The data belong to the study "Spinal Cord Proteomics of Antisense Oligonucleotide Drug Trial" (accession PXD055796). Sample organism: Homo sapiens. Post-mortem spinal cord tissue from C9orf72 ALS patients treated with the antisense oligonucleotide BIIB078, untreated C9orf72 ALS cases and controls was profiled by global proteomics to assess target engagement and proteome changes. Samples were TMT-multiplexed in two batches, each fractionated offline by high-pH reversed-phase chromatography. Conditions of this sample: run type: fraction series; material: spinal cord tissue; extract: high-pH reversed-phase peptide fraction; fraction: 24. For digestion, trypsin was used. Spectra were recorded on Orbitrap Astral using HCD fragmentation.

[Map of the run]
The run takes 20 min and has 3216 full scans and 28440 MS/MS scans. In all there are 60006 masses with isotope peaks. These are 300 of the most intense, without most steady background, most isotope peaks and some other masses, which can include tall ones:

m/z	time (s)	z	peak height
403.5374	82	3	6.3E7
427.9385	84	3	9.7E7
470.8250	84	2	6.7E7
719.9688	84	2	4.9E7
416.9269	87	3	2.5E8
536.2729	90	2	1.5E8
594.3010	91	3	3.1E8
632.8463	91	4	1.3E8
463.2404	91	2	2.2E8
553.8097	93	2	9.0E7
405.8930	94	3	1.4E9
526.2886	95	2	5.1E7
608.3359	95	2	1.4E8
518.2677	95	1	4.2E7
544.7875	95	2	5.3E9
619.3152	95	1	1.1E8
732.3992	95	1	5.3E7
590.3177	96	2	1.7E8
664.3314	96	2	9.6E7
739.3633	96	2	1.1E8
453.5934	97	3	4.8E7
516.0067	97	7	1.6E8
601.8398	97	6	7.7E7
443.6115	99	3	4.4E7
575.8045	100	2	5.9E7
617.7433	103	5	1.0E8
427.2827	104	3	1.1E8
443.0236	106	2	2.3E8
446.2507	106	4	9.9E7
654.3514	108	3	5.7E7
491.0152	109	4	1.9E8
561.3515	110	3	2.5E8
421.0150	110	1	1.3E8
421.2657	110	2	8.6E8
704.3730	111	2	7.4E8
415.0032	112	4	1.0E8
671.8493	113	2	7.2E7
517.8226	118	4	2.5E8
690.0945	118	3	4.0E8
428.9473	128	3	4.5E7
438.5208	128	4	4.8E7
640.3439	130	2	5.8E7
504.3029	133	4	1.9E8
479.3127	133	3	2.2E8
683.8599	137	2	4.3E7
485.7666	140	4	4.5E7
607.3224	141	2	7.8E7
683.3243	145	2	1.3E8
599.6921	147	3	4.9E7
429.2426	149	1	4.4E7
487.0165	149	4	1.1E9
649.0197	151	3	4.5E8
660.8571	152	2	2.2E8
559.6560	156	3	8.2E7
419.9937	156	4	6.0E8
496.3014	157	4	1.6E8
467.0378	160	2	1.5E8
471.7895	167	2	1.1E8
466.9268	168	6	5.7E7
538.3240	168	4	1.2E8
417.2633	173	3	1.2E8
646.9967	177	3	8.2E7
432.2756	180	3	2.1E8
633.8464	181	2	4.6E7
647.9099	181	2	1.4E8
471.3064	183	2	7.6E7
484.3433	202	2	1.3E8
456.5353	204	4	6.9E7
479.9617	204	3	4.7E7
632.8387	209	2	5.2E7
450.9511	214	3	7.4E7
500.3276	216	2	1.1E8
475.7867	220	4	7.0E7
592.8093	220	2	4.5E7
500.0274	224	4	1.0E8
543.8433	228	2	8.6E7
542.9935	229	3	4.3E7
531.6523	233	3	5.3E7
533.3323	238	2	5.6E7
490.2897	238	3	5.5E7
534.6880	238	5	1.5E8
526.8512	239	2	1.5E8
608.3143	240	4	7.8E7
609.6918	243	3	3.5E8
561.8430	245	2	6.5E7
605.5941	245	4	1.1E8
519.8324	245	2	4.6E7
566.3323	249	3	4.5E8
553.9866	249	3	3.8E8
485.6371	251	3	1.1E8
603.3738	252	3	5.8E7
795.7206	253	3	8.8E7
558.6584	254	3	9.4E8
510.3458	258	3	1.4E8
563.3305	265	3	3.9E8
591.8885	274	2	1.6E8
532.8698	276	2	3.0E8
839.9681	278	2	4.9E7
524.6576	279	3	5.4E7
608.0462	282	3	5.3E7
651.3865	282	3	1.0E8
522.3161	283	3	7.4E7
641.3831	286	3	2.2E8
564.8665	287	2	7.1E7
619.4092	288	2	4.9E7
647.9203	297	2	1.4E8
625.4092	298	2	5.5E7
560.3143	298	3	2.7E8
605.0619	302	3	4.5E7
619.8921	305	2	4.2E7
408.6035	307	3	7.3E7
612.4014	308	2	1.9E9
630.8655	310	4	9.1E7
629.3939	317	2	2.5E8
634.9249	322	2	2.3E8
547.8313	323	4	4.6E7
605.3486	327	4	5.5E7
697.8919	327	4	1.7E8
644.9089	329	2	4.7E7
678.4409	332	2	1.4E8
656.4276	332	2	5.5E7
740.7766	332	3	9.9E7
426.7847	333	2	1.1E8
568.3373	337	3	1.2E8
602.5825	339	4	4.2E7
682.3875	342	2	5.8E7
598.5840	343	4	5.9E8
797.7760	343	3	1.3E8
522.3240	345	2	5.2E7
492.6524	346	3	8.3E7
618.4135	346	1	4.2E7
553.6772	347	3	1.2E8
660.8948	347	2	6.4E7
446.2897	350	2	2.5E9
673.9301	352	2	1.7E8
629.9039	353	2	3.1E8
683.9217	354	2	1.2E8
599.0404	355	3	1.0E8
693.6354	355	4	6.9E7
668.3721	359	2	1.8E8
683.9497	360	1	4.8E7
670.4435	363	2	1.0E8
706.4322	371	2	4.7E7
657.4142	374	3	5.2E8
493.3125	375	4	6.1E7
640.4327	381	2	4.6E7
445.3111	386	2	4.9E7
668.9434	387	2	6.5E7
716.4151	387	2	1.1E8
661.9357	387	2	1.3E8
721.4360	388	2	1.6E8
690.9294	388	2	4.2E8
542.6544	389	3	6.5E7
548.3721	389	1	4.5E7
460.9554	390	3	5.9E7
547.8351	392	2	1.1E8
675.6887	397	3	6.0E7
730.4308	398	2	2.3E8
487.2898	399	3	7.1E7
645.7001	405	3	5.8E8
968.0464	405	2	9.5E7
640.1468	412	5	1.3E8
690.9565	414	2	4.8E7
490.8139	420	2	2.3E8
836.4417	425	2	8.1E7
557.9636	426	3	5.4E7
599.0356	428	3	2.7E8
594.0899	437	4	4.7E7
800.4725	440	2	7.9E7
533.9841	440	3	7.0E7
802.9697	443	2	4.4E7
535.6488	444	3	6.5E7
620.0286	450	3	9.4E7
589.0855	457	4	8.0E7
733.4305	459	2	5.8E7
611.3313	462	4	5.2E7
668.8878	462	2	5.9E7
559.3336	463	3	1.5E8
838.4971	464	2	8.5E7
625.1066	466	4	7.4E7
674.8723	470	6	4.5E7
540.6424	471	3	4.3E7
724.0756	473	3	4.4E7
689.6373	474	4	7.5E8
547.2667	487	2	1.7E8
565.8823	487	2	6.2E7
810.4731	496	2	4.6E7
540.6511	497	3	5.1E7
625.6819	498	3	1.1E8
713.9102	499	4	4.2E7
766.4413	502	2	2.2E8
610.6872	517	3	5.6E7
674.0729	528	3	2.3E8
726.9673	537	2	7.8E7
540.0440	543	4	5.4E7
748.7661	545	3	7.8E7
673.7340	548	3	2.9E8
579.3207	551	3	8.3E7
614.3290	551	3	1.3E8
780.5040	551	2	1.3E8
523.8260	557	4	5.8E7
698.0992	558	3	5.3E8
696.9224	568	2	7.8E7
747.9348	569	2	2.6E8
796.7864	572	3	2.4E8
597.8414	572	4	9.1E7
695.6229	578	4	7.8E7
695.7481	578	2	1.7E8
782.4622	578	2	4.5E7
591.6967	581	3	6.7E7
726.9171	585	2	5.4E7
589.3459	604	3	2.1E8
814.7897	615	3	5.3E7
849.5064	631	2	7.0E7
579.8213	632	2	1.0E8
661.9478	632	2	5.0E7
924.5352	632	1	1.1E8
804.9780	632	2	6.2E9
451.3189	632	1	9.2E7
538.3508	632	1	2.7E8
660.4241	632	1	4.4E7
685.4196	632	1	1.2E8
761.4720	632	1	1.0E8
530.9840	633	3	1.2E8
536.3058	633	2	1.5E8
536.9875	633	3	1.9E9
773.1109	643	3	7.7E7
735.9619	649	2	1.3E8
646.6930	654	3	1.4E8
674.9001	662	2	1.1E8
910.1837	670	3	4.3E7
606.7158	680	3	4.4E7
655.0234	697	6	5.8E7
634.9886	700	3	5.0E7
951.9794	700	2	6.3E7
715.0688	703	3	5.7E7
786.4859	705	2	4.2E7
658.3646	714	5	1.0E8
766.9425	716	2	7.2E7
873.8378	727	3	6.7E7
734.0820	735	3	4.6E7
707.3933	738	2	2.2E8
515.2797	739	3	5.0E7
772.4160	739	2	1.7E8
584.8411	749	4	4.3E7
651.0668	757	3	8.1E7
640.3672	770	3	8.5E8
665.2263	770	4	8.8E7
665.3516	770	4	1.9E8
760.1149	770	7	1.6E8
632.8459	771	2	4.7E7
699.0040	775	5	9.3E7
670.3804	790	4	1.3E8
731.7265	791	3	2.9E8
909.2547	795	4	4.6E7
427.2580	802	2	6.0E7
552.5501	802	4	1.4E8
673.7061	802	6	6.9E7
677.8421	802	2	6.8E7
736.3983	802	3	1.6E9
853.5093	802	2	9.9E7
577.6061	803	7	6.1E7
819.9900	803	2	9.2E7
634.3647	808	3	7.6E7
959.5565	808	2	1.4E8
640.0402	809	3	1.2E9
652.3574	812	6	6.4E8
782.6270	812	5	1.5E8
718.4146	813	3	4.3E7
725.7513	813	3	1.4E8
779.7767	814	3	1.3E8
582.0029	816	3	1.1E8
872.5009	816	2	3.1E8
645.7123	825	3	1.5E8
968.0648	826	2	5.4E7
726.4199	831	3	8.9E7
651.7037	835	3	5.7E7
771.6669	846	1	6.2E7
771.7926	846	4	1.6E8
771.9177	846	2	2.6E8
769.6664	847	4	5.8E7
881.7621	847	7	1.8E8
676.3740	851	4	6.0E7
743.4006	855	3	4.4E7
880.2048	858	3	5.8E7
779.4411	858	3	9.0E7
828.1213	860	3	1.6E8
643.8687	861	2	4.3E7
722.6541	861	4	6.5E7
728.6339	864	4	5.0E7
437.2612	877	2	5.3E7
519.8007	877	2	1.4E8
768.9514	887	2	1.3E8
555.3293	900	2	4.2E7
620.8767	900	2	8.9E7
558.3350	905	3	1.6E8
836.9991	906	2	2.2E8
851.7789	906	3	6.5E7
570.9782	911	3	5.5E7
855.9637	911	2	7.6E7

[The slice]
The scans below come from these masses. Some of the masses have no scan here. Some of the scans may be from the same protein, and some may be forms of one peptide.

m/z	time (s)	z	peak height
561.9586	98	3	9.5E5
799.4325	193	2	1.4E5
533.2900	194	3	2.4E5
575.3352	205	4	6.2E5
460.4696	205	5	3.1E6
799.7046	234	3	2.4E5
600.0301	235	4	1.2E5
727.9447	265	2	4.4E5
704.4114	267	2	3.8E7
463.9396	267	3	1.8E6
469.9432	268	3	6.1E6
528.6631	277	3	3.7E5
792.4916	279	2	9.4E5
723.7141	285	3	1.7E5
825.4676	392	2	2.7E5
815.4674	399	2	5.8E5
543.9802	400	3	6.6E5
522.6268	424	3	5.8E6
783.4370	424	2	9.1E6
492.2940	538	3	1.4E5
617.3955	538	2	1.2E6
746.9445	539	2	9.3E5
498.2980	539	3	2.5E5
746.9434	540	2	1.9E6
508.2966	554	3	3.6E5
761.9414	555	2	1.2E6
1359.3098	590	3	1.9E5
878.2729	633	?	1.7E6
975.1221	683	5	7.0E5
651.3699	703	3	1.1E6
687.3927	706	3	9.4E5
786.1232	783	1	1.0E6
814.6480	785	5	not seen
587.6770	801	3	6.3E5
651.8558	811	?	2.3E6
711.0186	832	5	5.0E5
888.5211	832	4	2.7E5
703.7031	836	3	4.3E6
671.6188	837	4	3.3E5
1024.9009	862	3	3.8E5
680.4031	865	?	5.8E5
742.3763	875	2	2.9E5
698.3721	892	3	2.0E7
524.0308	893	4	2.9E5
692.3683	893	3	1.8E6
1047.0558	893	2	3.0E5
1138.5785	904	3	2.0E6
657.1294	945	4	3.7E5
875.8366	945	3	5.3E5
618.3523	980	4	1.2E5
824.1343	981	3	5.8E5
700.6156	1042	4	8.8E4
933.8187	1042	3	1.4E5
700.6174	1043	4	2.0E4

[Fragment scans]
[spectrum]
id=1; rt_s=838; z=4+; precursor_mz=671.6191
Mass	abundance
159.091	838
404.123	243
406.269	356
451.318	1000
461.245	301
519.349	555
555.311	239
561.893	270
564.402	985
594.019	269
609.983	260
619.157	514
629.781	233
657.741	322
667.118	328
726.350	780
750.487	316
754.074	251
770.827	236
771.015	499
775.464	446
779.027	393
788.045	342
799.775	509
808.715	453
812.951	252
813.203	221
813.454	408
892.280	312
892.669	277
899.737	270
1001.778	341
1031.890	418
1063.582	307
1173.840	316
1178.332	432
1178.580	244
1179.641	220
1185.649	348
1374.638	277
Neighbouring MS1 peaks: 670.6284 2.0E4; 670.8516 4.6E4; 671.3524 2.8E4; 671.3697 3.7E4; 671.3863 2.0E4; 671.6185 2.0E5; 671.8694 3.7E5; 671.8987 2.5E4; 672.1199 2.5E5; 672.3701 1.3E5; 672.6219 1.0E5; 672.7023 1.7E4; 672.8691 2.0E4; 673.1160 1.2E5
Proposed peptide: [TMTpro]-TIQQC[Carbamidomethyl]C[Carbamidomethyl]ENILLNAAWLK[TMTpro]
Est. probability: 0.90
Ion assignments: imm. W at 159.091; internal-C[Carbamidomethyl]EN at 404.123; b(1) at 406.269; y(1) at 451.318; b(2) at 519.349; y(2) at 564.402; precursor-H2O(4+) at 667.118; y(3) at 750.487; b(4) at 775.464

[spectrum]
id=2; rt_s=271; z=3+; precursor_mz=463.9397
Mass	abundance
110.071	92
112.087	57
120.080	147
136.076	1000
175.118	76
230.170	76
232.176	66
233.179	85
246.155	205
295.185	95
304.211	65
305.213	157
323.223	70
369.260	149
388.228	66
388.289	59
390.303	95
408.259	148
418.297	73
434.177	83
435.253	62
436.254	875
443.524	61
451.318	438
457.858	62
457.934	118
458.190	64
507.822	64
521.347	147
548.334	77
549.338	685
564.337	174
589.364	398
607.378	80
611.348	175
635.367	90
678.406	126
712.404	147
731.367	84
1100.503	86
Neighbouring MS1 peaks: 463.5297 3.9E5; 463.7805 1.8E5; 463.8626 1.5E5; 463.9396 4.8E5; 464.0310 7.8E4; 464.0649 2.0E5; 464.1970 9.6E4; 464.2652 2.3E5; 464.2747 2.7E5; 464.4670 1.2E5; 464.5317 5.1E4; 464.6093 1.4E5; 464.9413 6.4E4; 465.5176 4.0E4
Proposed peptide: [TMTpro]-MIYAS[Dehydrated]SK[TMTpro]
Est. probability: 0.45
Lower-ranked matches: [TMTpro]-MIYASS[Dehydrated]K[TMTpro] [0.45]
The doubt is over which residue is modified.
Ion assignments (top candidate): imm. Y at 136.076; y(3)-H2O(2+) at 295.185; intact tag at 305.213; a(1) at 408.259; b(1) at 436.254; y(1) at 451.318; precursor-H2O(3+) at 457.934; a(2) at 521.347; b(2) at 549.338; y(3)-H2O at 589.364; y(3) at 607.378; y(4) at 678.406; b(3) at 712.404

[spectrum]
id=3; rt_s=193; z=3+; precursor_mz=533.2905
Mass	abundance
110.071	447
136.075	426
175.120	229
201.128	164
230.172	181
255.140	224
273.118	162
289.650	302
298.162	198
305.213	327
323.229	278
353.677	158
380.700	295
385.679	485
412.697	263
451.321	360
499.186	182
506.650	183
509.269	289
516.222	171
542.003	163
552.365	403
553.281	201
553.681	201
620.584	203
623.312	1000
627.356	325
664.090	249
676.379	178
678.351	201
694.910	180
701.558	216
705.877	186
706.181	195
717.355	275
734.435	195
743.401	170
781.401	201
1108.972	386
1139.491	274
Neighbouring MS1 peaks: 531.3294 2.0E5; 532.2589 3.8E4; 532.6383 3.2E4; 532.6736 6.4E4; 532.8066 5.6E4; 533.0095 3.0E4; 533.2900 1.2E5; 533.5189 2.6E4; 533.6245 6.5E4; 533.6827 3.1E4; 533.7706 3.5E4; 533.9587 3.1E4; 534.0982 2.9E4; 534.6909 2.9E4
Proposed peptide: [TMTpro]-GM[Oxidation]NM[Oxidation]YLTK[TMTpro]
Est. probability: 0.99
Ion assignments: imm. Y at 136.075; intact tag at 305.213; y(1) at 451.321; b(2) at 509.269; y(2) at 552.365; b(3) at 623.312

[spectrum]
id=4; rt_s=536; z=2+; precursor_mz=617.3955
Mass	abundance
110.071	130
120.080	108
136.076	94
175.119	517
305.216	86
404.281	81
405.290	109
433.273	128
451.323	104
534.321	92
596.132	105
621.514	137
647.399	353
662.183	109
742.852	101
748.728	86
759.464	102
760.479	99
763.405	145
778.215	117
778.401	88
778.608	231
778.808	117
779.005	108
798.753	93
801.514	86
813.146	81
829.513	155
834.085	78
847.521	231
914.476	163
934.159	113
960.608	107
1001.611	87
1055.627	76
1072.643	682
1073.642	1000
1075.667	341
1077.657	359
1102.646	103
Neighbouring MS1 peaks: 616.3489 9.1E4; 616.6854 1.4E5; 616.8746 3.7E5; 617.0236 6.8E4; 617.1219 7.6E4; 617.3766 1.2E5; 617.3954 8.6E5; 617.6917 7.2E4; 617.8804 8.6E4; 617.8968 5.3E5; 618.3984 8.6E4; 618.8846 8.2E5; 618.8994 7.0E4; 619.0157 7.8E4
Proposed peptide: [TMTpro]-QTLLSLVR
Est. probability: 0.99
Ion assignments: y(1) at 175.119; intact tag at 305.216; b(1) at 433.273; b(2) at 534.321; b(3) at 647.399; b(4) at 760.479; y(7) at 801.514; b(5)-H2O at 829.513; b(5) at 847.521; b(6) at 960.608

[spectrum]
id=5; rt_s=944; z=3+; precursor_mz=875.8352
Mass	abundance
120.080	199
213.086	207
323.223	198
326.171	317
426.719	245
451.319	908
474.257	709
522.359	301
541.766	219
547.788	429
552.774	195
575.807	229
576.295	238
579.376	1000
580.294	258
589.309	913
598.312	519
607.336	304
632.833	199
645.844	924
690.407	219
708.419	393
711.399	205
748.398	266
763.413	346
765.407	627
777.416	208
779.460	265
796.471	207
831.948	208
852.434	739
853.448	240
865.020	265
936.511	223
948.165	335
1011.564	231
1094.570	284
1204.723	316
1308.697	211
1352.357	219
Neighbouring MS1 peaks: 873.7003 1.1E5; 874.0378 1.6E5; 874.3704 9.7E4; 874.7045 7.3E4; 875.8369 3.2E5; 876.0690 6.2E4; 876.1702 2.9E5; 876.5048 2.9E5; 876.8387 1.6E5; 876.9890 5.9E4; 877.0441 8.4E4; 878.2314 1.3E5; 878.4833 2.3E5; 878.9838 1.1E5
Proposed peptide: [TMTpro]-QSSSASLETLLALLQAEGAK[TMTpro]
Est. probability: 0.99
Ion assignments: y(1) at 451.319; y(2) at 522.359; y(3) at 579.376; b(3) at 607.336; y(4)-H2O at 690.407; y(4) at 708.419; b(5) at 765.407; y(5) at 779.460; b(6) at 852.434; b(8) at 1094.570; y(9) at 1204.723; b(10) at 1308.697

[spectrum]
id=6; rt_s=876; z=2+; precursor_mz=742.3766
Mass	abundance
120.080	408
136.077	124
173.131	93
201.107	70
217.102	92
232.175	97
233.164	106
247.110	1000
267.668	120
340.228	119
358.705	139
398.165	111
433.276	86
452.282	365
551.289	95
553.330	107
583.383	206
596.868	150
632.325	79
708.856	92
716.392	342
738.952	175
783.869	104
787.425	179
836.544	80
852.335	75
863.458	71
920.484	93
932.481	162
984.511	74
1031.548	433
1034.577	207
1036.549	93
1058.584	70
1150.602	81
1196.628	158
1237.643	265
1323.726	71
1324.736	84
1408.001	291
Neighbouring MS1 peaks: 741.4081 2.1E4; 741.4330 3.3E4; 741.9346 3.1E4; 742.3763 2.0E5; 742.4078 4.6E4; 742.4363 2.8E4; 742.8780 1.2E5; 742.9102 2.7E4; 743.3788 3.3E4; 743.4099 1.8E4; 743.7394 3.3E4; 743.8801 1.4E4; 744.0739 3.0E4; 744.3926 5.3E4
Proposed peptide: [TMTpro]-FTYFSSLSPM
Est. probability: 0.99
Ion assignments: imm. F at 120.080; imm. Y at 136.077; y(2) at 247.110; b(1) at 452.282; b(2) at 553.330; b(3) at 716.392; b(4) at 863.458; b(5)-H2O at 932.481; b(7) at 1150.602; b(8) at 1237.643

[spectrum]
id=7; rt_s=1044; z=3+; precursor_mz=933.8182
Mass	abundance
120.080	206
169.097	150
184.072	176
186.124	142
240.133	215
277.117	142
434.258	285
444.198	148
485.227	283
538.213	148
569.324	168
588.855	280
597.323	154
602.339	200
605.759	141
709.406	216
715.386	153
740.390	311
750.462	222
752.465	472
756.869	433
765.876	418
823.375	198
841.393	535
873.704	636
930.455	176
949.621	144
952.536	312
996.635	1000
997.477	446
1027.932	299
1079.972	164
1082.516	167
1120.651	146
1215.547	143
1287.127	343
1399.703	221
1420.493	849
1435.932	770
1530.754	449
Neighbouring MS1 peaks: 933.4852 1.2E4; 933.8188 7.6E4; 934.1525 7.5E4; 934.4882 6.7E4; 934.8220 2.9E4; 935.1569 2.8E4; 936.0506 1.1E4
Proposed peptide: [TMTpro]-EYIIEGFENMPAAFMGMLK[TMTpro]
Est. probability: 0.90
Ion assignments: imm. F at 120.080; b(1) at 434.258; a(2) at 569.324; b(2) at 597.323; y(4) at 752.465; b(5) at 952.536; b(9) at 1399.703; b(10) at 1530.754

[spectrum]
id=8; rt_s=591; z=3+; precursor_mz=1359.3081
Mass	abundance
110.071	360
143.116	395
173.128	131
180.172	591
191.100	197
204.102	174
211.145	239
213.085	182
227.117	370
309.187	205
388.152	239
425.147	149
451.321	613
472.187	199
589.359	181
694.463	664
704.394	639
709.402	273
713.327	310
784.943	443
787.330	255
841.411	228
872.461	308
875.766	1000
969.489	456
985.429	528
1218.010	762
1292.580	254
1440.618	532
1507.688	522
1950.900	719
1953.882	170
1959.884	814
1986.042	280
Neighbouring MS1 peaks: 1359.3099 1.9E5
Proposed peptide: unknown

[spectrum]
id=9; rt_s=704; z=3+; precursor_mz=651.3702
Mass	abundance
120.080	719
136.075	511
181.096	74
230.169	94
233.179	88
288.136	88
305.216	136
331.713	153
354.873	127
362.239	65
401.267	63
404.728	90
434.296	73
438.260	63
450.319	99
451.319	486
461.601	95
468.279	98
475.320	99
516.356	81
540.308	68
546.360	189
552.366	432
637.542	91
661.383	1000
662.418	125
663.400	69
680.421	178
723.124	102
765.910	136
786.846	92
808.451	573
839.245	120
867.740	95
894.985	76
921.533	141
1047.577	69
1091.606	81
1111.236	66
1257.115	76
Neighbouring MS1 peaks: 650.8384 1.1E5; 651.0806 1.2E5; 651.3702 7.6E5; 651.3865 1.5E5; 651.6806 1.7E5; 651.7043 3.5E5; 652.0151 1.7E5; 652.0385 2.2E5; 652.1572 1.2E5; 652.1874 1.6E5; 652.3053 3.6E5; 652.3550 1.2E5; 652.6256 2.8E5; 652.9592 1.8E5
Proposed peptide: [TMTpro]-GIADFLSTYQTK[TMTpro]
Est. probability: 0.99
Ion assignments: imm. F at 120.080; imm. Y at 136.075; intact tag at 305.216; y(3)-H2O(2+) at 331.713; b(1) at 362.239; y(1)-NH3 at 434.296; y(1) at 451.319; b(2) at 475.320; b(3) at 546.360; y(2) at 552.366; b(4) at 661.383; y(3)-H2O at 662.418; y(3)-NH3 at 663.400; y(3) at 680.421; b(5) at 808.451; b(6) at 921.533; b(8)-H2O at 1091.606

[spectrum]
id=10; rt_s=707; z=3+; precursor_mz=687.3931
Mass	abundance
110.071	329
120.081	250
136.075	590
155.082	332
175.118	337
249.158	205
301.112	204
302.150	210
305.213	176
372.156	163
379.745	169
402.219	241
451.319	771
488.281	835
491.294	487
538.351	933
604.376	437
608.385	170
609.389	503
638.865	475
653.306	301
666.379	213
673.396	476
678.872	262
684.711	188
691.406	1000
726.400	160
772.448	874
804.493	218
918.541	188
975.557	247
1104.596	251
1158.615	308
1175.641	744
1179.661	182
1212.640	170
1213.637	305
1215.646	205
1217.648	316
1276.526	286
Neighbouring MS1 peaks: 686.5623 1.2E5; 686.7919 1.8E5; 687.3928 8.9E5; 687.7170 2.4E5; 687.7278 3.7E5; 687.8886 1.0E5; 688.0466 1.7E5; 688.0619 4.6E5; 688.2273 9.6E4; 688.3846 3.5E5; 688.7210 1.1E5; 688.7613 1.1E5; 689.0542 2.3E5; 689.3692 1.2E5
Proposed peptide: [TMTpro]-WLSINGEAIYASK[TMTpro]
Est. probability: 0.99
Ion assignments: imm. Y at 136.075; internal-NGE at 301.112; intact tag at 305.213; y(1) at 451.319; b(1) at 491.294; y(2) at 538.351; b(2) at 604.376; y(3) at 609.389; b(3)-H2O at 673.396; b(3) at 691.406; y(4) at 772.448; b(4) at 804.493; b(5) at 918.541; b(6) at 975.557; b(7) at 1104.596; b(8)-NH3 at 1158.615; b(8) at 1175.641

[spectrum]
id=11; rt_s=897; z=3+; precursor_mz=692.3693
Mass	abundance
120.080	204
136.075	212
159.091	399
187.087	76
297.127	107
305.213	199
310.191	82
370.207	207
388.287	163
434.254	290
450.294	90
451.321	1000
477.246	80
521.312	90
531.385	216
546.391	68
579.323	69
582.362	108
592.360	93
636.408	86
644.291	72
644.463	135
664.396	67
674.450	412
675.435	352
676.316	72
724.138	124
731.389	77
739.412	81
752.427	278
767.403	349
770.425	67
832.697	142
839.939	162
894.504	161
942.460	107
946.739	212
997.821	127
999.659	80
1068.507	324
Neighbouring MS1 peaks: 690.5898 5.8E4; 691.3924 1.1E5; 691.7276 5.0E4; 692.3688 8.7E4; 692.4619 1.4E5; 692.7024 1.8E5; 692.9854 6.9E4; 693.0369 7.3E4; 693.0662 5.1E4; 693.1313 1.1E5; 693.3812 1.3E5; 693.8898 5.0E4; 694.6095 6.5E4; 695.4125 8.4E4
Proposed peptide: [TMTpro]-EWFWDLAT[Dehydrated]GTMK[TMTpro]
Est. probability: 0.45
Lower-ranked matches: [TMTpro]-EWFWDLATGT[Dehydrated]MK[TMTpro] [0.40]
The doubt is over which residue is modified.
Ion assignments (top candidate): imm. F at 120.080; imm. W at 159.091; intact tag at 305.213; b(1) at 434.254; y(1) at 451.321; y(2) at 582.362; a(3) at 739.412; b(3) at 767.403; y(6) at 894.504; b(5) at 1068.507

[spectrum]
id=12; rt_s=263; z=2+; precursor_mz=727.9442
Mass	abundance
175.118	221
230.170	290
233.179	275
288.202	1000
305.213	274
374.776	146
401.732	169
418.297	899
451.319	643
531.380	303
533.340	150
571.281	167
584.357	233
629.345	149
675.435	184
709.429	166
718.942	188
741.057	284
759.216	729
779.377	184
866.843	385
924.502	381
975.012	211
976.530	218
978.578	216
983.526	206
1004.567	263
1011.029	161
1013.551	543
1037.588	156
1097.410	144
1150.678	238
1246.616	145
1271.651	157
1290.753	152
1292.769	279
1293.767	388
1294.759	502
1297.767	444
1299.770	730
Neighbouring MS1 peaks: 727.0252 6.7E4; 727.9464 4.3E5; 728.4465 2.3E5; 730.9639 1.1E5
Proposed peptide: [TMTpro]-LLGSAGSNK[TMTpro]
Est. probability: 0.99
Ion assignments: intact tag at 305.213; b(1) at 418.297; y(1) at 451.319; b(2) at 531.380; b(4) at 675.435; precursor-H2O(2+) at 718.942; y(7) at 924.502; b(8) at 1004.567; y(8) at 1037.588

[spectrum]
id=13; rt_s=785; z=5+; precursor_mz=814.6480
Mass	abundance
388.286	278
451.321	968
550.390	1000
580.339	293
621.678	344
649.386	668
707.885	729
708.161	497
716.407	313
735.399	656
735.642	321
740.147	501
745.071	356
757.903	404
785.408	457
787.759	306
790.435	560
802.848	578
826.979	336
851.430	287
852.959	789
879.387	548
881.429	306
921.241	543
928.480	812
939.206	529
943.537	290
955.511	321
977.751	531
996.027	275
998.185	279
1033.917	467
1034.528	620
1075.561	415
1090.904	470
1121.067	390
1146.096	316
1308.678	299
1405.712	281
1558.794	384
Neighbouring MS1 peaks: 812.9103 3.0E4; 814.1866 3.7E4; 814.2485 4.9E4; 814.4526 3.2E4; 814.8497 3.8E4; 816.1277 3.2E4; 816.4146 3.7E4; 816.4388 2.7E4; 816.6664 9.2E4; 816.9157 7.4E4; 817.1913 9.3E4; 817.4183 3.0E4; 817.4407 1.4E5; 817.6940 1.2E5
Proposed peptide: no confident match

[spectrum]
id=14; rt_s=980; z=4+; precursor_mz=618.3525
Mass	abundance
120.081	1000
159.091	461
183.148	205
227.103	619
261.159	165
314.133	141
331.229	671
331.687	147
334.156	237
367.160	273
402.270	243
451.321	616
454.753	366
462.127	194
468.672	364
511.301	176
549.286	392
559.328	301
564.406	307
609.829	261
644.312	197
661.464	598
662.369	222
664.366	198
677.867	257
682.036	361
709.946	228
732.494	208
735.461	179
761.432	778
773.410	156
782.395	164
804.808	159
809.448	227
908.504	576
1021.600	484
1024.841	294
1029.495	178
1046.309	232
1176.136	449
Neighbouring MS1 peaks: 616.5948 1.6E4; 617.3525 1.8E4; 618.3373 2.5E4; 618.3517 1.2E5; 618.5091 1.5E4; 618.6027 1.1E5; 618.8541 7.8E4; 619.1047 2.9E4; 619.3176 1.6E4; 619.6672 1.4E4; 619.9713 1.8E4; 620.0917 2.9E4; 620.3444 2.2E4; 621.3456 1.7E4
Proposed peptide: [TMTpro]-EDLVFIFWAPESAPLK[TMTpro]
Est. probability: 0.99
Ion assignments: imm. F at 120.081; imm. W at 159.091; internal-PE at 227.103; internal-FI at 261.159; internal-PES at 314.133; y(3)(2+) at 331.229; internal-FW at 334.156; y(1) at 451.321; b(2) at 549.286; y(2) at 564.406; y(3) at 661.464; b(3) at 662.369; y(4) at 732.494; b(4) at 761.432; b(5) at 908.504; b(6) at 1021.600

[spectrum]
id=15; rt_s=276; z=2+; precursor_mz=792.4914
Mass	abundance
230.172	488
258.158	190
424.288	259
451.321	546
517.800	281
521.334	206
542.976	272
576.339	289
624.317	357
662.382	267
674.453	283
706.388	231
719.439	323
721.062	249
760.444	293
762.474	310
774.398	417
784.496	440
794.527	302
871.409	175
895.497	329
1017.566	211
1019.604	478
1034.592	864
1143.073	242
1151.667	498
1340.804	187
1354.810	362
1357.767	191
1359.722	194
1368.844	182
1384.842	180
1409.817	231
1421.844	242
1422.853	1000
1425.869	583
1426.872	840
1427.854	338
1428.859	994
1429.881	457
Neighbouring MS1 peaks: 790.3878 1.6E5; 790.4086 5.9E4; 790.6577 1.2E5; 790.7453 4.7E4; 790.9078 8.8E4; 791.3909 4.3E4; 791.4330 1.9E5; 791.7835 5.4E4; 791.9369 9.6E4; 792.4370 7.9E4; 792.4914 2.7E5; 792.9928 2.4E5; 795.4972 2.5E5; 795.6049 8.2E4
Proposed peptide: [TMTpro]-FITRPDVK[TMTpro]
Est. probability: 0.95
Ion assignments: a(1) at 424.288; y(1) at 451.321; b(6)(2+) at 517.800; y(4) at 762.474; b(6)-NH3 at 1017.566; y(6) at 1019.604; b(6) at 1034.592

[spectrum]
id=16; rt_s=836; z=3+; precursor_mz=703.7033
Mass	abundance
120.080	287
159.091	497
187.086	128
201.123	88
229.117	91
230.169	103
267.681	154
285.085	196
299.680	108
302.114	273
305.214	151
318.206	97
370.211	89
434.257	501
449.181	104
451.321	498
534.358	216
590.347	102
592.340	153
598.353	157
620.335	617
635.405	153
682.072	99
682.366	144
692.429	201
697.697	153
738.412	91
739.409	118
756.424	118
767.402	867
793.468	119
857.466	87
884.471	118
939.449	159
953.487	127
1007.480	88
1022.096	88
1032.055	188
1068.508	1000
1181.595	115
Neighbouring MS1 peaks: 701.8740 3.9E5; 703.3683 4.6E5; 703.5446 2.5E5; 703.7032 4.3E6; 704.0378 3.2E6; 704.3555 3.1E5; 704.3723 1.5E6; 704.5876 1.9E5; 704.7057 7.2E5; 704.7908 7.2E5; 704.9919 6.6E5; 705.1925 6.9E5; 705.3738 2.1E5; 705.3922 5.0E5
Proposed peptide: [TMTpro]-EWFWDLATGTM[Oxidation]K[TMTpro]
Est. probability: 0.99
Ion assignments: imm. F at 120.080; imm. W at 159.091; internal-DL-CO at 201.123; internal-DL at 229.117; y(2)-CH4SO(2+) at 267.681; y(2)(2+) at 299.680; internal-WD at 302.114; intact tag at 305.214; b(1) at 434.257; internal-FWD at 449.181; y(1) at 451.321; y(2)-CH4SO at 534.358; a(2) at 592.340; y(2) at 598.353; b(2) at 620.335; y(3)-CH4SO at 635.405; y(3)-NH3 at 682.366; y(4)-CH4SO at 692.429; precursor-H2O(3+) at 697.697; y(4)-H2O at 738.412; a(3) at 739.409; y(4) at 756.424; b(3) at 767.402; y(5)-CH4SO at 793.468; y(5) at 857.466; b(4) at 953.487; b(5) at 1068.508; b(6) at 1181.595

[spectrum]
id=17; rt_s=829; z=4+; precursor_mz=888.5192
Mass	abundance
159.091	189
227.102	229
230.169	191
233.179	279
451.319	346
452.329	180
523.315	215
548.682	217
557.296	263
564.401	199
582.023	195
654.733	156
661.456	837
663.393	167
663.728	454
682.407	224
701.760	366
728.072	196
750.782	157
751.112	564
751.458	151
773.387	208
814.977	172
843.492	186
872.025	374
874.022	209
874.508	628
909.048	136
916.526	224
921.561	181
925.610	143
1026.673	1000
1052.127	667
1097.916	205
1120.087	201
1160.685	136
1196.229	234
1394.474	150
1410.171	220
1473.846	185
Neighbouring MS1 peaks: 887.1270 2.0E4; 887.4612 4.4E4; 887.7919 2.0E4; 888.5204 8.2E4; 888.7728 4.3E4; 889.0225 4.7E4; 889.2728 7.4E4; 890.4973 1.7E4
Relative to scan 14, this peptide measures about 1080.67 Da heavier. Recurring here: scan 14's y(1), y(2) and y(3).
Proposed peptide: [TMTpro]-ESK[TMTpro]K[TMTpro]EDLVFIFWAPESAPLK[TMTpro]
Est. probability: 0.90
Ion assignments: imm. W at 159.091; y(1) at 451.319; y(7)(2+) at 523.315; y(2) at 564.401; y(3) at 661.456; b(9)(3+) at 663.728; b(7)(2+) at 872.025; b(8)(2+) at 921.561

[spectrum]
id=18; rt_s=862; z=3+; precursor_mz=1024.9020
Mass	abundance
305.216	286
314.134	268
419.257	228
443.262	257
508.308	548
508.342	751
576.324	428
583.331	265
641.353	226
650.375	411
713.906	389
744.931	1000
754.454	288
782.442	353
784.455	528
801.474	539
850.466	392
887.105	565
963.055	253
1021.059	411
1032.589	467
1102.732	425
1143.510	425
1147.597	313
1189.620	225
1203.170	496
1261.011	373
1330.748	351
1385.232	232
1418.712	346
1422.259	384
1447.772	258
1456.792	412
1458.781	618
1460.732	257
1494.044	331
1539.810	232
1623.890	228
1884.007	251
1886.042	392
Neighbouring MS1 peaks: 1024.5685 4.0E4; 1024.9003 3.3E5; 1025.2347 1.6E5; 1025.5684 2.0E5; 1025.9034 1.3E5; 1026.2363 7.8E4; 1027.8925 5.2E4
Proposed peptide: [TMTpro]-NYSLC[Carbamidomethyl]LK[TMTpro]PDLLDFTFEGK[TMTpro]
Est. probability: 0.90
Ion assignments: intact tag at 305.216; b(1) at 419.257; y(5)(2+) at 443.262; y(2) at 508.342; a(3) at 641.353; b(4) at 782.442; y(4) at 784.455; b(9)(2+) at 850.466; b(12)(2+) at 1021.059; y(6) at 1032.589; y(7) at 1147.597

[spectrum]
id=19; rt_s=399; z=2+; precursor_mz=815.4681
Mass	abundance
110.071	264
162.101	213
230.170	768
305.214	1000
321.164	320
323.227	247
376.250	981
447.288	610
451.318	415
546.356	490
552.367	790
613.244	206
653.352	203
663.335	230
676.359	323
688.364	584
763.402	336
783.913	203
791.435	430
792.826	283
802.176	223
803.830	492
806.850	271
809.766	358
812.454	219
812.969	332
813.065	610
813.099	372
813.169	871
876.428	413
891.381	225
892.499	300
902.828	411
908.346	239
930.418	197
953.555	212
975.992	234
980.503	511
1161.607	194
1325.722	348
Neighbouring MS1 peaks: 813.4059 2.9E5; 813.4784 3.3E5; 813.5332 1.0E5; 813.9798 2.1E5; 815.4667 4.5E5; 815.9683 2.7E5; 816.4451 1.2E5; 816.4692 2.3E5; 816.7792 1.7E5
Proposed peptide: [TMTpro]-AAVMNTWTK[TMTpro]
Est. probability: 0.99
Ion assignments: intact tag at 305.214; b(1) at 376.250; b(2) at 447.288; y(1) at 451.318; b(3) at 546.356; y(2) at 552.367; b(5) at 791.435; b(6) at 892.499; y(5) at 953.555; b(8)-H2O at 1161.607

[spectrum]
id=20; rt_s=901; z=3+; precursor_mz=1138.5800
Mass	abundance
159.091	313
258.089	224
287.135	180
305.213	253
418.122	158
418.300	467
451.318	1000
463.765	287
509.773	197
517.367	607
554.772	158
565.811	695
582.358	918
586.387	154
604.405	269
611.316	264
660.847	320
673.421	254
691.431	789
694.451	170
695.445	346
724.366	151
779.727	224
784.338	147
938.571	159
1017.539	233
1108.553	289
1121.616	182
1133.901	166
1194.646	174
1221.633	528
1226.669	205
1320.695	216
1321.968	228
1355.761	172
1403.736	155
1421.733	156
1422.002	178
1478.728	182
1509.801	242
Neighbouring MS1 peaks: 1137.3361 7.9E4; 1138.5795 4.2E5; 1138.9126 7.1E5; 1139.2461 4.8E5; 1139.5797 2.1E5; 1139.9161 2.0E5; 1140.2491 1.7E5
Proposed peptide: [TMTpro]-LVSSPC[Carbamidomethyl]C[Carbamidomethyl]IVTSTYGWTAN[Deamidated]MERIMK[TMTpro]
Est. probability: 0.75
Lower-ranked matches: [TMTpro]-LVSSPC[Carbamidomethyl]C[Carbamidomethyl]IVTSTYGWTANMERIMK[TMTpro] with an M+1 precursor [0.15]
The 1 Da shift has two readings: isotope or deamidation.
Ion assignments (top candidate): imm. W at 159.091; internal-PC[Carbamidomethyl] at 258.089; intact tag at 305.213; internal-PC[Carbamidomethyl]C[Carbamidomethyl] at 418.122; b(1) at 418.300; y(1) at 451.318; b(2) at 517.367; y(2) at 582.358; b(3)-H2O at 586.387; b(3) at 604.405; b(4)-H2O at 673.421; b(4) at 691.431; y(3) at 695.445; b(7) at 1108.553; b(8) at 1221.633; y(7) at 1226.669; b(9) at 1320.695; b(10)-H2O at 1403.736; b(10) at 1421.733

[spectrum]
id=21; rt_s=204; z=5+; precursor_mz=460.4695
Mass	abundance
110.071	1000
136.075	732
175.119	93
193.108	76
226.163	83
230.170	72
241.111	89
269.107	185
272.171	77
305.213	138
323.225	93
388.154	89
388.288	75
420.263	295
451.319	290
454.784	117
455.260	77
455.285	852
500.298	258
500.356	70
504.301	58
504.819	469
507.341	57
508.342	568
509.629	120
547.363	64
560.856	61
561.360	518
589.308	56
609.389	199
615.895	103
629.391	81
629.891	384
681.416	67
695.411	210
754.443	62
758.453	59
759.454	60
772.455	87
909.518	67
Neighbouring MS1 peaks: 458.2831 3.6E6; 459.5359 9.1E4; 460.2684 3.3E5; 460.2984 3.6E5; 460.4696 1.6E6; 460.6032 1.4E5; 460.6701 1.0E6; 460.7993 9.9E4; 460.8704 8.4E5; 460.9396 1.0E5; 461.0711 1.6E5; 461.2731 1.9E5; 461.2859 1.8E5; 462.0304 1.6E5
Proposed peptide: [TMTpro]-K[TMTpro]GDVLHMHYTGK[TMTpro]
Est. probability: 0.99
Ion assignments: imm. H at 110.071; imm. Y at 136.075; y(1)(2+) at 226.163; internal-HM-CO at 241.111; internal-HM at 269.107; intact tag at 305.213; b(6)(3+) at 420.263; y(1) at 451.319; y(5)(2+) at 455.260; b(3)(2+) at 455.285; b(4)(2+) at 504.819; y(2) at 508.342; b(8)(3+) at 509.629; b(5)(2+) at 561.360; y(7)(2+) at 589.308; y(3) at 609.389; b(6)(2+) at 629.891; b(7)(2+) at 695.411; y(4)-H2O at 754.443; y(4) at 772.455; y(5) at 909.518

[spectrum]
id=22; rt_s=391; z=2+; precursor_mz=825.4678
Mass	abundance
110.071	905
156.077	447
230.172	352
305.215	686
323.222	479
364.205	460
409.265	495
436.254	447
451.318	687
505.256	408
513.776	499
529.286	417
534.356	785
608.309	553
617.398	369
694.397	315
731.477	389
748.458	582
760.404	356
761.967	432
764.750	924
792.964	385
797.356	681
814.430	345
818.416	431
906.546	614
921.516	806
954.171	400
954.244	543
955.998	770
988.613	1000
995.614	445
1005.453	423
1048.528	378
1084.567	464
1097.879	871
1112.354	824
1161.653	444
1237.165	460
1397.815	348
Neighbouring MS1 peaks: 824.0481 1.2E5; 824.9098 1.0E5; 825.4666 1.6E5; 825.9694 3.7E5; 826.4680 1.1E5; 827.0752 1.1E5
Proposed peptide: [TMTpro]-MVGTVIM[Oxidation]M[Oxidation]K[TMTpro]
Est. probability: 0.75
Lower-ranked matches: [TMTpro]-M[Oxidation]VGTVIM[Oxidation]MK[TMTpro] [0.10]
The doubt is over which residue is modified.
Ion assignments (top candidate): intact tag at 305.215; b(1) at 436.254; y(1) at 451.318; y(2)-CH4SO at 534.356

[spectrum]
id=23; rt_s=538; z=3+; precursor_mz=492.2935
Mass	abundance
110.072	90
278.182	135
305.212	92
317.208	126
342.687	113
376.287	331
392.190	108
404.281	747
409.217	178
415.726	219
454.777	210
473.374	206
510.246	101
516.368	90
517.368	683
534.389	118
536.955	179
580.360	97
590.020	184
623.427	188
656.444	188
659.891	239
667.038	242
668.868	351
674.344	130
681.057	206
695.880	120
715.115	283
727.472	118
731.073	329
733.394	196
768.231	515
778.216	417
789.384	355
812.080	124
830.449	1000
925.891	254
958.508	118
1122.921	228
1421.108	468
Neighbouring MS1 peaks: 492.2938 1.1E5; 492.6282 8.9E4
Proposed peptide: [TMTpro]-VLQPGT[Dehydrated]ALFSR
Est. probability: 0.85
Ion assignments: intact tag at 305.212; a(1) at 376.287; y(3)-NH3 at 392.190; b(1) at 404.281; y(3) at 409.217; y(8)(2+) at 415.726; b(2) at 517.368; y(7) at 733.394; y(8) at 830.449; y(9) at 958.508

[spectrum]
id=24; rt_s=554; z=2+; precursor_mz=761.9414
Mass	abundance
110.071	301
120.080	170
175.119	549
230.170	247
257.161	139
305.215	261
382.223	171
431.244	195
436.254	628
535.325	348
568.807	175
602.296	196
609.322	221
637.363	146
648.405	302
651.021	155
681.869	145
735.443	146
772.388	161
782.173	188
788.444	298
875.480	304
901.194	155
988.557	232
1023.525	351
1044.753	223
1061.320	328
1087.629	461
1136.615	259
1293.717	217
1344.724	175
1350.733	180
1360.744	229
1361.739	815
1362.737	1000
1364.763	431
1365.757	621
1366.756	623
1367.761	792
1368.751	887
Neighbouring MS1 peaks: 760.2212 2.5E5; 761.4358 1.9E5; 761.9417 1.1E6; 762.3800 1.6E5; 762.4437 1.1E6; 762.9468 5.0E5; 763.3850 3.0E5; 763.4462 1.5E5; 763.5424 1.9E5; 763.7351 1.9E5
Proposed peptide: [TMTpro]-MVLSGC[Carbamidomethyl]AIIVR
Est. probability: 0.99
Ion assignments: y(1) at 175.119; y(2)-NH3 at 257.161; intact tag at 305.215; b(1) at 436.254; b(2) at 535.325; b(3) at 648.405; b(4) at 735.443; y(7) at 788.444; y(8) at 875.480; y(9) at 988.557; b(7) at 1023.525; y(10) at 1087.629; b(8) at 1136.615

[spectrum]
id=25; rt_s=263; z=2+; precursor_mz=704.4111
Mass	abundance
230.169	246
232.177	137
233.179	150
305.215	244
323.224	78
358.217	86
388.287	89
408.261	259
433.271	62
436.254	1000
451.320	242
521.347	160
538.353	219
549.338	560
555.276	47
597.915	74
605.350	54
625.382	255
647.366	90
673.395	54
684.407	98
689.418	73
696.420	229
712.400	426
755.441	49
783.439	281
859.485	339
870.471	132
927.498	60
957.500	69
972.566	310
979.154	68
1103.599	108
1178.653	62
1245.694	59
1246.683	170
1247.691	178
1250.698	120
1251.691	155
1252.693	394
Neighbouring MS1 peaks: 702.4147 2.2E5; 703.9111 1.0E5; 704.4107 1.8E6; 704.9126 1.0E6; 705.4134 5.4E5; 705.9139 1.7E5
Proposed peptide: [TMTpro]-MIYASSK[TMTpro]
Est. probability: 0.99
Ion assignments: intact tag at 305.215; a(1) at 408.261; b(1) at 436.254; y(1) at 451.320; a(2) at 521.347; y(2) at 538.353; b(2) at 549.338; y(3) at 625.382; a(3) at 684.407; y(4) at 696.420; b(3) at 712.400; a(4) at 755.441; b(4) at 783.439; y(5) at 859.485; b(5) at 870.471; b(6) at 957.500; y(6) at 972.566

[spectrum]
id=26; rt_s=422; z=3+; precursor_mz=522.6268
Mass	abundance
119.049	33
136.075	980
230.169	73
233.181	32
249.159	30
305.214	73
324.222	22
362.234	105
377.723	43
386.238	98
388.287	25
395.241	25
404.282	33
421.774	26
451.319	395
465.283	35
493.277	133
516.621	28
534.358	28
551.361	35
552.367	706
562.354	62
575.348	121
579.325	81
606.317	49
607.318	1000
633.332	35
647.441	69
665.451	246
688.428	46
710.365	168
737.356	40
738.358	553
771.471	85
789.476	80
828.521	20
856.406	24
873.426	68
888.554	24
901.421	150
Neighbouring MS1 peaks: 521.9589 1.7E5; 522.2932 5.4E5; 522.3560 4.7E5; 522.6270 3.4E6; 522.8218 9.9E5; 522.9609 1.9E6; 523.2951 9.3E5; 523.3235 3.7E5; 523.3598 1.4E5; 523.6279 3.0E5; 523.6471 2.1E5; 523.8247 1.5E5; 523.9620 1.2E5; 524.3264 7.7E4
Proposed peptide: [TMTpro]-GMNMYLTK[TMTpro]
Est. probability: 0.99
Ion assignments: imm. Y at 136.075; intact tag at 305.214; y(3)-H2O(2+) at 324.222; b(1) at 362.234; y(1) at 451.319; a(2) at 465.283; b(2) at 493.277; precursor-H2O(3+) at 516.621; y(2)-H2O at 534.358; y(2) at 552.367; a(3) at 579.325; b(3) at 607.318; y(3)-H2O at 647.441; y(3) at 665.451; a(4) at 710.365; b(4) at 738.358; y(4) at 828.521; a(5) at 873.426; b(5) at 901.421

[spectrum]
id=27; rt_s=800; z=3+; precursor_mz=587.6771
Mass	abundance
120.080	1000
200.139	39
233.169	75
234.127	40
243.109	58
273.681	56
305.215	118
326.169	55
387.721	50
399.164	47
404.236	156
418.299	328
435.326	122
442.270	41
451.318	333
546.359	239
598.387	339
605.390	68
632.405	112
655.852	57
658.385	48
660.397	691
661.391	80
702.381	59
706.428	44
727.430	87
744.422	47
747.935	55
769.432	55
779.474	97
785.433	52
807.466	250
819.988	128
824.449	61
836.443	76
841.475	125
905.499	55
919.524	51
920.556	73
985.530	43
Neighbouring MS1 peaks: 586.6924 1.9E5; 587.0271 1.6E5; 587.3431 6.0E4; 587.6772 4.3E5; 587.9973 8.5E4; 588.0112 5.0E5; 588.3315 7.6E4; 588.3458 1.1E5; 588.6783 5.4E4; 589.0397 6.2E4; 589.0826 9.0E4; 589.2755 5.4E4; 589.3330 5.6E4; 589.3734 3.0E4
Proposed peptide: [TMTpro]-IQNFLNEFK[TMTpro]
Est. probability: 0.99
Ion assignments: imm. F at 120.080; internal-QN at 243.109; intact tag at 305.215; b(1) at 418.299; y(1) at 451.318; b(2) at 546.359; y(2) at 598.387; a(3) at 632.405; b(3) at 660.397; y(3) at 727.430; a(4) at 779.474; b(4) at 807.466; y(4)-NH3 at 824.449; y(4) at 841.475; b(5) at 920.556

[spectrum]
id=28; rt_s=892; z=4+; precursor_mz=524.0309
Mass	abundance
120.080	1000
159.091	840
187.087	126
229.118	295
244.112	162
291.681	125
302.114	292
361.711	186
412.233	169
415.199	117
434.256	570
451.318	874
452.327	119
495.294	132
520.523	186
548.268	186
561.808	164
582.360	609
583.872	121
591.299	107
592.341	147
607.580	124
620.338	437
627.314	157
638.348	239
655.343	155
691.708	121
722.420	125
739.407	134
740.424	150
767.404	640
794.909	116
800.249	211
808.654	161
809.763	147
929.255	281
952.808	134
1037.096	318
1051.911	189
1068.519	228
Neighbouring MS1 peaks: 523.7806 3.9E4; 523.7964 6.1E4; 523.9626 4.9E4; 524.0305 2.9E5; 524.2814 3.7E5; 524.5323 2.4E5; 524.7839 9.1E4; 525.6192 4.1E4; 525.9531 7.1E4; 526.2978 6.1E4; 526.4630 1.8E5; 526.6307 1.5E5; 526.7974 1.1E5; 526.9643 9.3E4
Compared with scan 16, this peptide measures about 15.99 Da lighter. Recurring here: that scan's b(1), b(2), b(3), b(5) and y(1). Shifted by that mass, divided by the ion's charge: scan 16's y(2) to 582.360, y(2)(2+) to 291.681, y(4) to 740.424.
Proposed peptide: [TMTpro]-EWFWDLATGTMK[TMTpro]
Est. probability: 0.99
Ion assignments: imm. F at 120.080; imm. W at 159.091; internal-DL at 229.118; y(2)(2+) at 291.681; internal-WD at 302.114; y(4)-H2O(2+) at 361.711; y(5)-H2O(2+) at 412.233; internal-WDL at 415.199; b(1) at 434.256; y(1) at 451.318; y(8)-H2O(2+) at 561.808; y(2) at 582.360; a(2) at 592.341; b(2) at 620.338; y(9)-NH3(2+) at 655.343; y(4)-H2O at 722.420; a(3) at 739.407; y(4) at 740.424; b(3) at 767.404; b(5) at 1068.519

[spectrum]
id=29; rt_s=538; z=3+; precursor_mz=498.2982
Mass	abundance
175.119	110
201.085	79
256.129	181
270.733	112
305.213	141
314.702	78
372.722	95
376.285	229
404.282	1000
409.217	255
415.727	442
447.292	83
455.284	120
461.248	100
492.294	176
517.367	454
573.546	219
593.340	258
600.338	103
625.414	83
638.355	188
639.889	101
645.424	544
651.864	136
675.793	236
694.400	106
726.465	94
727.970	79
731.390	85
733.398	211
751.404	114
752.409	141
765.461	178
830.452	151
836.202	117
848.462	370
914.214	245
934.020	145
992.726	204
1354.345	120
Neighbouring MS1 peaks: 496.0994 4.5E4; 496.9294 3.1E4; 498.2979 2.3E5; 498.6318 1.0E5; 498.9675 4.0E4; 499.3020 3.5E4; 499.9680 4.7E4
Relative to scan 23, the neutral mass is about 18.01 Da heavier. Shared peaks include that scan's b(1), b(2) and y(3). Shifted by that mass: that scan's y(7) to 751.404, y(8) to 848.462.
Proposed peptide: [TMTpro]-VLQPGTALFSR
Est. probability: 0.99
Ion assignments: y(1) at 175.119; internal-PGT at 256.129; intact tag at 305.213; a(1) at 376.285; b(1) at 404.282; y(3) at 409.217; y(8)-H2O(2+) at 415.727; precursor-H2O(3+) at 492.294; b(2) at 517.367; y(5) at 593.340; b(3) at 645.424; y(7)-H2O at 733.398; y(7) at 751.404; y(8)-H2O at 830.452; y(8) at 848.462

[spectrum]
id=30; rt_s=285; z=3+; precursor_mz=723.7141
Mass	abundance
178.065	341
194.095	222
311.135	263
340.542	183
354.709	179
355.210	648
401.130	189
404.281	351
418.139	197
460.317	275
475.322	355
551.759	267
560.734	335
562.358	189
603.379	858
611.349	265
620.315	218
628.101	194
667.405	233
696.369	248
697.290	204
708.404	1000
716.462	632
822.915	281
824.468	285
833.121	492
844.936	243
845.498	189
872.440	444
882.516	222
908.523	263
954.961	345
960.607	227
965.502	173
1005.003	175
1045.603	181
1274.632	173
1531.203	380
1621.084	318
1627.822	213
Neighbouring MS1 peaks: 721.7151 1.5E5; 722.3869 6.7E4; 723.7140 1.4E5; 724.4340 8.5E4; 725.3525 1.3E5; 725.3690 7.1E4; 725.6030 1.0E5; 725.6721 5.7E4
Proposed peptide: [TMTpro]-VAQLEAQC[Carbamidomethyl]QEPC[Carbamidomethyl]K[TMTpro]
Est. probability: 0.99
Ion assignments: y(3)(2+) at 354.709; b(1) at 404.281; internal-C[Carbamidomethyl]QE at 418.139; b(2) at 475.322; b(3) at 603.379; y(2) at 611.349; y(3) at 708.404; b(4) at 716.462; b(5) at 845.498; y(5) at 965.502

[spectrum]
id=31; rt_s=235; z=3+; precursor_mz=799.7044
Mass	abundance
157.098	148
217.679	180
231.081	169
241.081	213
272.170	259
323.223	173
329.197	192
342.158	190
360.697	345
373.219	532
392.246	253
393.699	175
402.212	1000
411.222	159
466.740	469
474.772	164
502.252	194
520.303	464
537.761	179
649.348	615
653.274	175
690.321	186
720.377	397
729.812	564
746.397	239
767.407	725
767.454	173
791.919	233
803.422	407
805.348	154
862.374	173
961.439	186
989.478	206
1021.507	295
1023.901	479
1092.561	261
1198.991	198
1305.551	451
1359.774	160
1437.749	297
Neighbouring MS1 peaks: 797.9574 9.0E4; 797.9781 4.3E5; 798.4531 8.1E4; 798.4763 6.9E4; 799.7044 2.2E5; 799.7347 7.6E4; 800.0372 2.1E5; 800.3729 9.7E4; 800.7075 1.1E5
Proposed peptide: [TMTpro]-SQEATEAAPSC[Carbamidomethyl]VGDMADTPR
Est. probability: 0.99
Ion assignments: y(2) at 272.170; y(3) at 373.219; b(1) at 392.246; b(2) at 520.303; b(3) at 649.348; y(12)(2+) at 653.274; y(6) at 690.321; b(4) at 720.377; b(5)-H2O at 803.422; y(7) at 805.348; y(8) at 862.374; y(9) at 961.439; b(7) at 1021.507; b(8) at 1092.561; y(12) at 1305.551

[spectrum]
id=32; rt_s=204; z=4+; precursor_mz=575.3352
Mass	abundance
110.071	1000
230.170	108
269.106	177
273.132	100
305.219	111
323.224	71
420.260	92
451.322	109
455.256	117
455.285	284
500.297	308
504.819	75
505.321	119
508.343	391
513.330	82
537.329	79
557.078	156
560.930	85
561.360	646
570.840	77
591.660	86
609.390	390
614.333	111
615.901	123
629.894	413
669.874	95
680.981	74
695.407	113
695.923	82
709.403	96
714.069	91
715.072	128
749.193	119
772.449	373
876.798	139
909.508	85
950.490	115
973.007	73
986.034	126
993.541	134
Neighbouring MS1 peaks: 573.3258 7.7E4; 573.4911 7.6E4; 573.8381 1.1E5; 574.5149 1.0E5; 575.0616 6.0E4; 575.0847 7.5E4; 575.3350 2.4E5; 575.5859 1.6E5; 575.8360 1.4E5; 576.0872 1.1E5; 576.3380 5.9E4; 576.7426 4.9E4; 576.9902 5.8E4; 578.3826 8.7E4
The same neutral mass as scan 21, at another charge and at about the same time. Shared peaks include scan 21's b(6)(3+), b(7)(2+), y(1), y(2), y(3), y(4), y(5) and y(5)(2+).
Proposed peptide: [TMTpro]-K[TMTpro]GDVLHMHYTGK[TMTpro]
Est. probability: 0.99
Ion assignments: imm. H at 110.071; internal-HM at 269.106; b(6)(3+) at 420.260; y(1) at 451.322; y(5)(2+) at 455.256; b(3)(2+) at 455.285; b(4)(2+) at 504.819; y(2) at 508.343; b(5)(2+) at 561.360; precursor-H2O(4+) at 570.840; y(3) at 609.390; b(6)(2+) at 629.894; b(7)(2+) at 695.407; y(4) at 772.449; y(5) at 909.508

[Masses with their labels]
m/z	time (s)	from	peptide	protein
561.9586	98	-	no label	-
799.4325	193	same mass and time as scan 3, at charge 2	[TMTpro]-GM[Oxidation]NM[Oxidation]YLTK[TMTpro]	NPEPPS (or a close relative)
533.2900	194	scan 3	[TMTpro]-GM[Oxidation]NM[Oxidation]YLTK[TMTpro]	NPEPPS (or a close relative)
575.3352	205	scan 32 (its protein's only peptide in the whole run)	[TMTpro]-K[TMTpro]GDVLHMHYTGK[TMTpro]	FKBP2 (rests on one peptide)
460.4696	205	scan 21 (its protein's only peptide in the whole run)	[TMTpro]-K[TMTpro]GDVLHMHYTGK[TMTpro]	FKBP2 (rests on one peptide)
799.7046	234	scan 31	[TMTpro]-SQEATEAAPSC[Carbamidomethyl]VGDMADTPR	SEPTIN9
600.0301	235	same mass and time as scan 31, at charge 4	[TMTpro]-SQEATEAAPSC[Carbamidomethyl]VGDMADTPR	SEPTIN9
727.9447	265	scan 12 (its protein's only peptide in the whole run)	[TMTpro]-LLGSAGSNK[TMTpro]	NEMF (rests on one peptide)
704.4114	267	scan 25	[TMTpro]-MIYASSK[TMTpro]	CFL1 (or a close relative)
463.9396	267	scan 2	[TMTpro]-MIYAS[Dehydrated]SK[TMTpro] (site uncertain)	CFL1 (or a close relative)
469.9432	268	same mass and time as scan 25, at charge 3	[TMTpro]-MIYASSK[TMTpro]	CFL1 (or a close relative)
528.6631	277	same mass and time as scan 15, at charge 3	[TMTpro]-FITRPDVK[TMTpro]	TBCD
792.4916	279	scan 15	[TMTpro]-FITRPDVK[TMTpro]	TBCD
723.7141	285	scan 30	[TMTpro]-VAQLEAQC[Carbamidomethyl]QEPC[Carbamidomethyl]K[TMTpro]	FGG
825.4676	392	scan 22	[TMTpro]-MVGTVIM[Oxidation]M[Oxidation]K[TMTpro] (site uncertain)	VSNL1
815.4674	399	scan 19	[TMTpro]-AAVMNTWTK[TMTpro]	NPEPPS
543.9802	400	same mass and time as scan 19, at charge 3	[TMTpro]-AAVMNTWTK[TMTpro]	NPEPPS
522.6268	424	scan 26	[TMTpro]-GMNMYLTK[TMTpro]	NPEPPS (or a close relative)
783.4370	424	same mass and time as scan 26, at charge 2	[TMTpro]-GMNMYLTK[TMTpro]	NPEPPS (or a close relative)
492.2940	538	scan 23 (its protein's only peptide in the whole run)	[TMTpro]-VLQPGT[Dehydrated]ALFSR	RABIF (rests on one peptide)
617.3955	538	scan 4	[TMTpro]-QTLLSLVR	HPRT1
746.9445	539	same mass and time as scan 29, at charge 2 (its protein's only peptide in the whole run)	[TMTpro]-VLQPGTALFSR	RABIF (rests on one peptide)
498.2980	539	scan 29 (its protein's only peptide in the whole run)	[TMTpro]-VLQPGTALFSR	RABIF (rests on one peptide)
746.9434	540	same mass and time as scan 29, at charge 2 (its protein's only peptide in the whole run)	[TMTpro]-VLQPGTALFSR	RABIF (rests on one peptide)
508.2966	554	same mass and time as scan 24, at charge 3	[TMTpro]-MVLSGC[Carbamidomethyl]AIIVR	SND1
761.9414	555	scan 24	[TMTpro]-MVLSGC[Carbamidomethyl]AIIVR	SND1
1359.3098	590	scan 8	no label	-
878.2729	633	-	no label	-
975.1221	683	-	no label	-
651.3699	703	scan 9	[TMTpro]-GIADFLSTYQTK[TMTpro]	FGG
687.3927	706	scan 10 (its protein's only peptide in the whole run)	[TMTpro]-WLSINGEAIYASK[TMTpro]	FUCA1 (rests on one peptide)
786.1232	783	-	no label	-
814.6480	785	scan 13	no label	-
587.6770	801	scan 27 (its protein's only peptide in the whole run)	[TMTpro]-IQNFLNEFK[TMTpro]	CXorf38 (rests on one peptide)
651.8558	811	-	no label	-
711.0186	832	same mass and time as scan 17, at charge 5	[TMTpro]-ESK[TMTpro]K[TMTpro]EDLVFIFWAPESAPLK[TMTpro]	CFL1 (or a close relative)
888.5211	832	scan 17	[TMTpro]-ESK[TMTpro]K[TMTpro]EDLVFIFWAPESAPLK[TMTpro]	CFL1 (or a close relative)
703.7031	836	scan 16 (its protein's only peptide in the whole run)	[TMTpro]-EWFWDLATGTM[Oxidation]K[TMTpro]	HPX (rests on one peptide)
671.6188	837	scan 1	[TMTpro]-TIQQC[Carbamidomethyl]C[Carbamidomethyl]ENILLNAAWLK[TMTpro]	NPEPPS
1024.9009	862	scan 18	[TMTpro]-NYSLC[Carbamidomethyl]LK[TMTpro]PDLLDFTFEGK[TMTpro]	NPEPPS
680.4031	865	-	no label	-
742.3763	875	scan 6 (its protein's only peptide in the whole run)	[TMTpro]-FTYFSSLSPM	C1orf198 (rests on one peptide)
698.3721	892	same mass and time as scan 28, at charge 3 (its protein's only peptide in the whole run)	[TMTpro]-EWFWDLATGTMK[TMTpro]	HPX (rests on one peptide)
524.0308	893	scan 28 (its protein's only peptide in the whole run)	[TMTpro]-EWFWDLATGTMK[TMTpro]	HPX (rests on one peptide)
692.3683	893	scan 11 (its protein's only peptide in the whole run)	[TMTpro]-EWFWDLAT[Dehydrated]GTMK[TMTpro] (site uncertain)	HPX (rests on one peptide)
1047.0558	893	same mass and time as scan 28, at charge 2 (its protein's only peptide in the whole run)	[TMTpro]-EWFWDLATGTMK[TMTpro]	HPX (rests on one peptide)
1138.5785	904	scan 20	[TMTpro]-LVSSPC[Carbamidomethyl]C[Carbamidomethyl]IVTSTYGWTAN[Deamidated]MERIMK[TMTpro] (uncertain)	HSP90AB1
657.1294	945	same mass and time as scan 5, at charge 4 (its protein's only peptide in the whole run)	[TMTpro]-QSSSASLETLLALLQAEGAK[TMTpro]	VPS37B (rests on one peptide)
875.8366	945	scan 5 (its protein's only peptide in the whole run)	[TMTpro]-QSSSASLETLLALLQAEGAK[TMTpro]	VPS37B (rests on one peptide)
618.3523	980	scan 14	[TMTpro]-EDLVFIFWAPESAPLK[TMTpro]	CFL1 (or a close relative)
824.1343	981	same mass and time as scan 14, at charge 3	[TMTpro]-EDLVFIFWAPESAPLK[TMTpro]	CFL1 (or a close relative)
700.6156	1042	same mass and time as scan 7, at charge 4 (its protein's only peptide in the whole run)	[TMTpro]-EYIIEGFENMPAAFMGMLK[TMTpro]	PTGR1 (rests on one peptide)
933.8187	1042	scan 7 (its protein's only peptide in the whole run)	[TMTpro]-EYIIEGFENMPAAFMGMLK[TMTpro]	PTGR1 (rests on one peptide)
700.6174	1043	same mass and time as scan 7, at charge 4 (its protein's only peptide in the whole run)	[TMTpro]-EYIIEGFENMPAAFMGMLK[TMTpro]	PTGR1 (rests on one peptide)

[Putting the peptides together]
- Scans 1, 3, 18, 19 and 26: 4 peptides of Puromycin-sensitive aminopeptidase (NPEPPS, P55786). These scans cover residues 62-79, 460-467, 491-499 and 883-899 of its 919 residues. 1 of the peptides could also come from a close relative.
- Scans 2, 14, 17 and 25: 3 peptides of Cofilin-1 (CFL1, P23528). These scans cover residues 93-112 and 115-121 of its 166 residues. Each could also come from a close relative.
- Scans 9 and 30: 2 peptides of Fibrinogen gamma chain (FGG, P02679). These scans cover residues 50-61 and 154-166 of its 453 residues.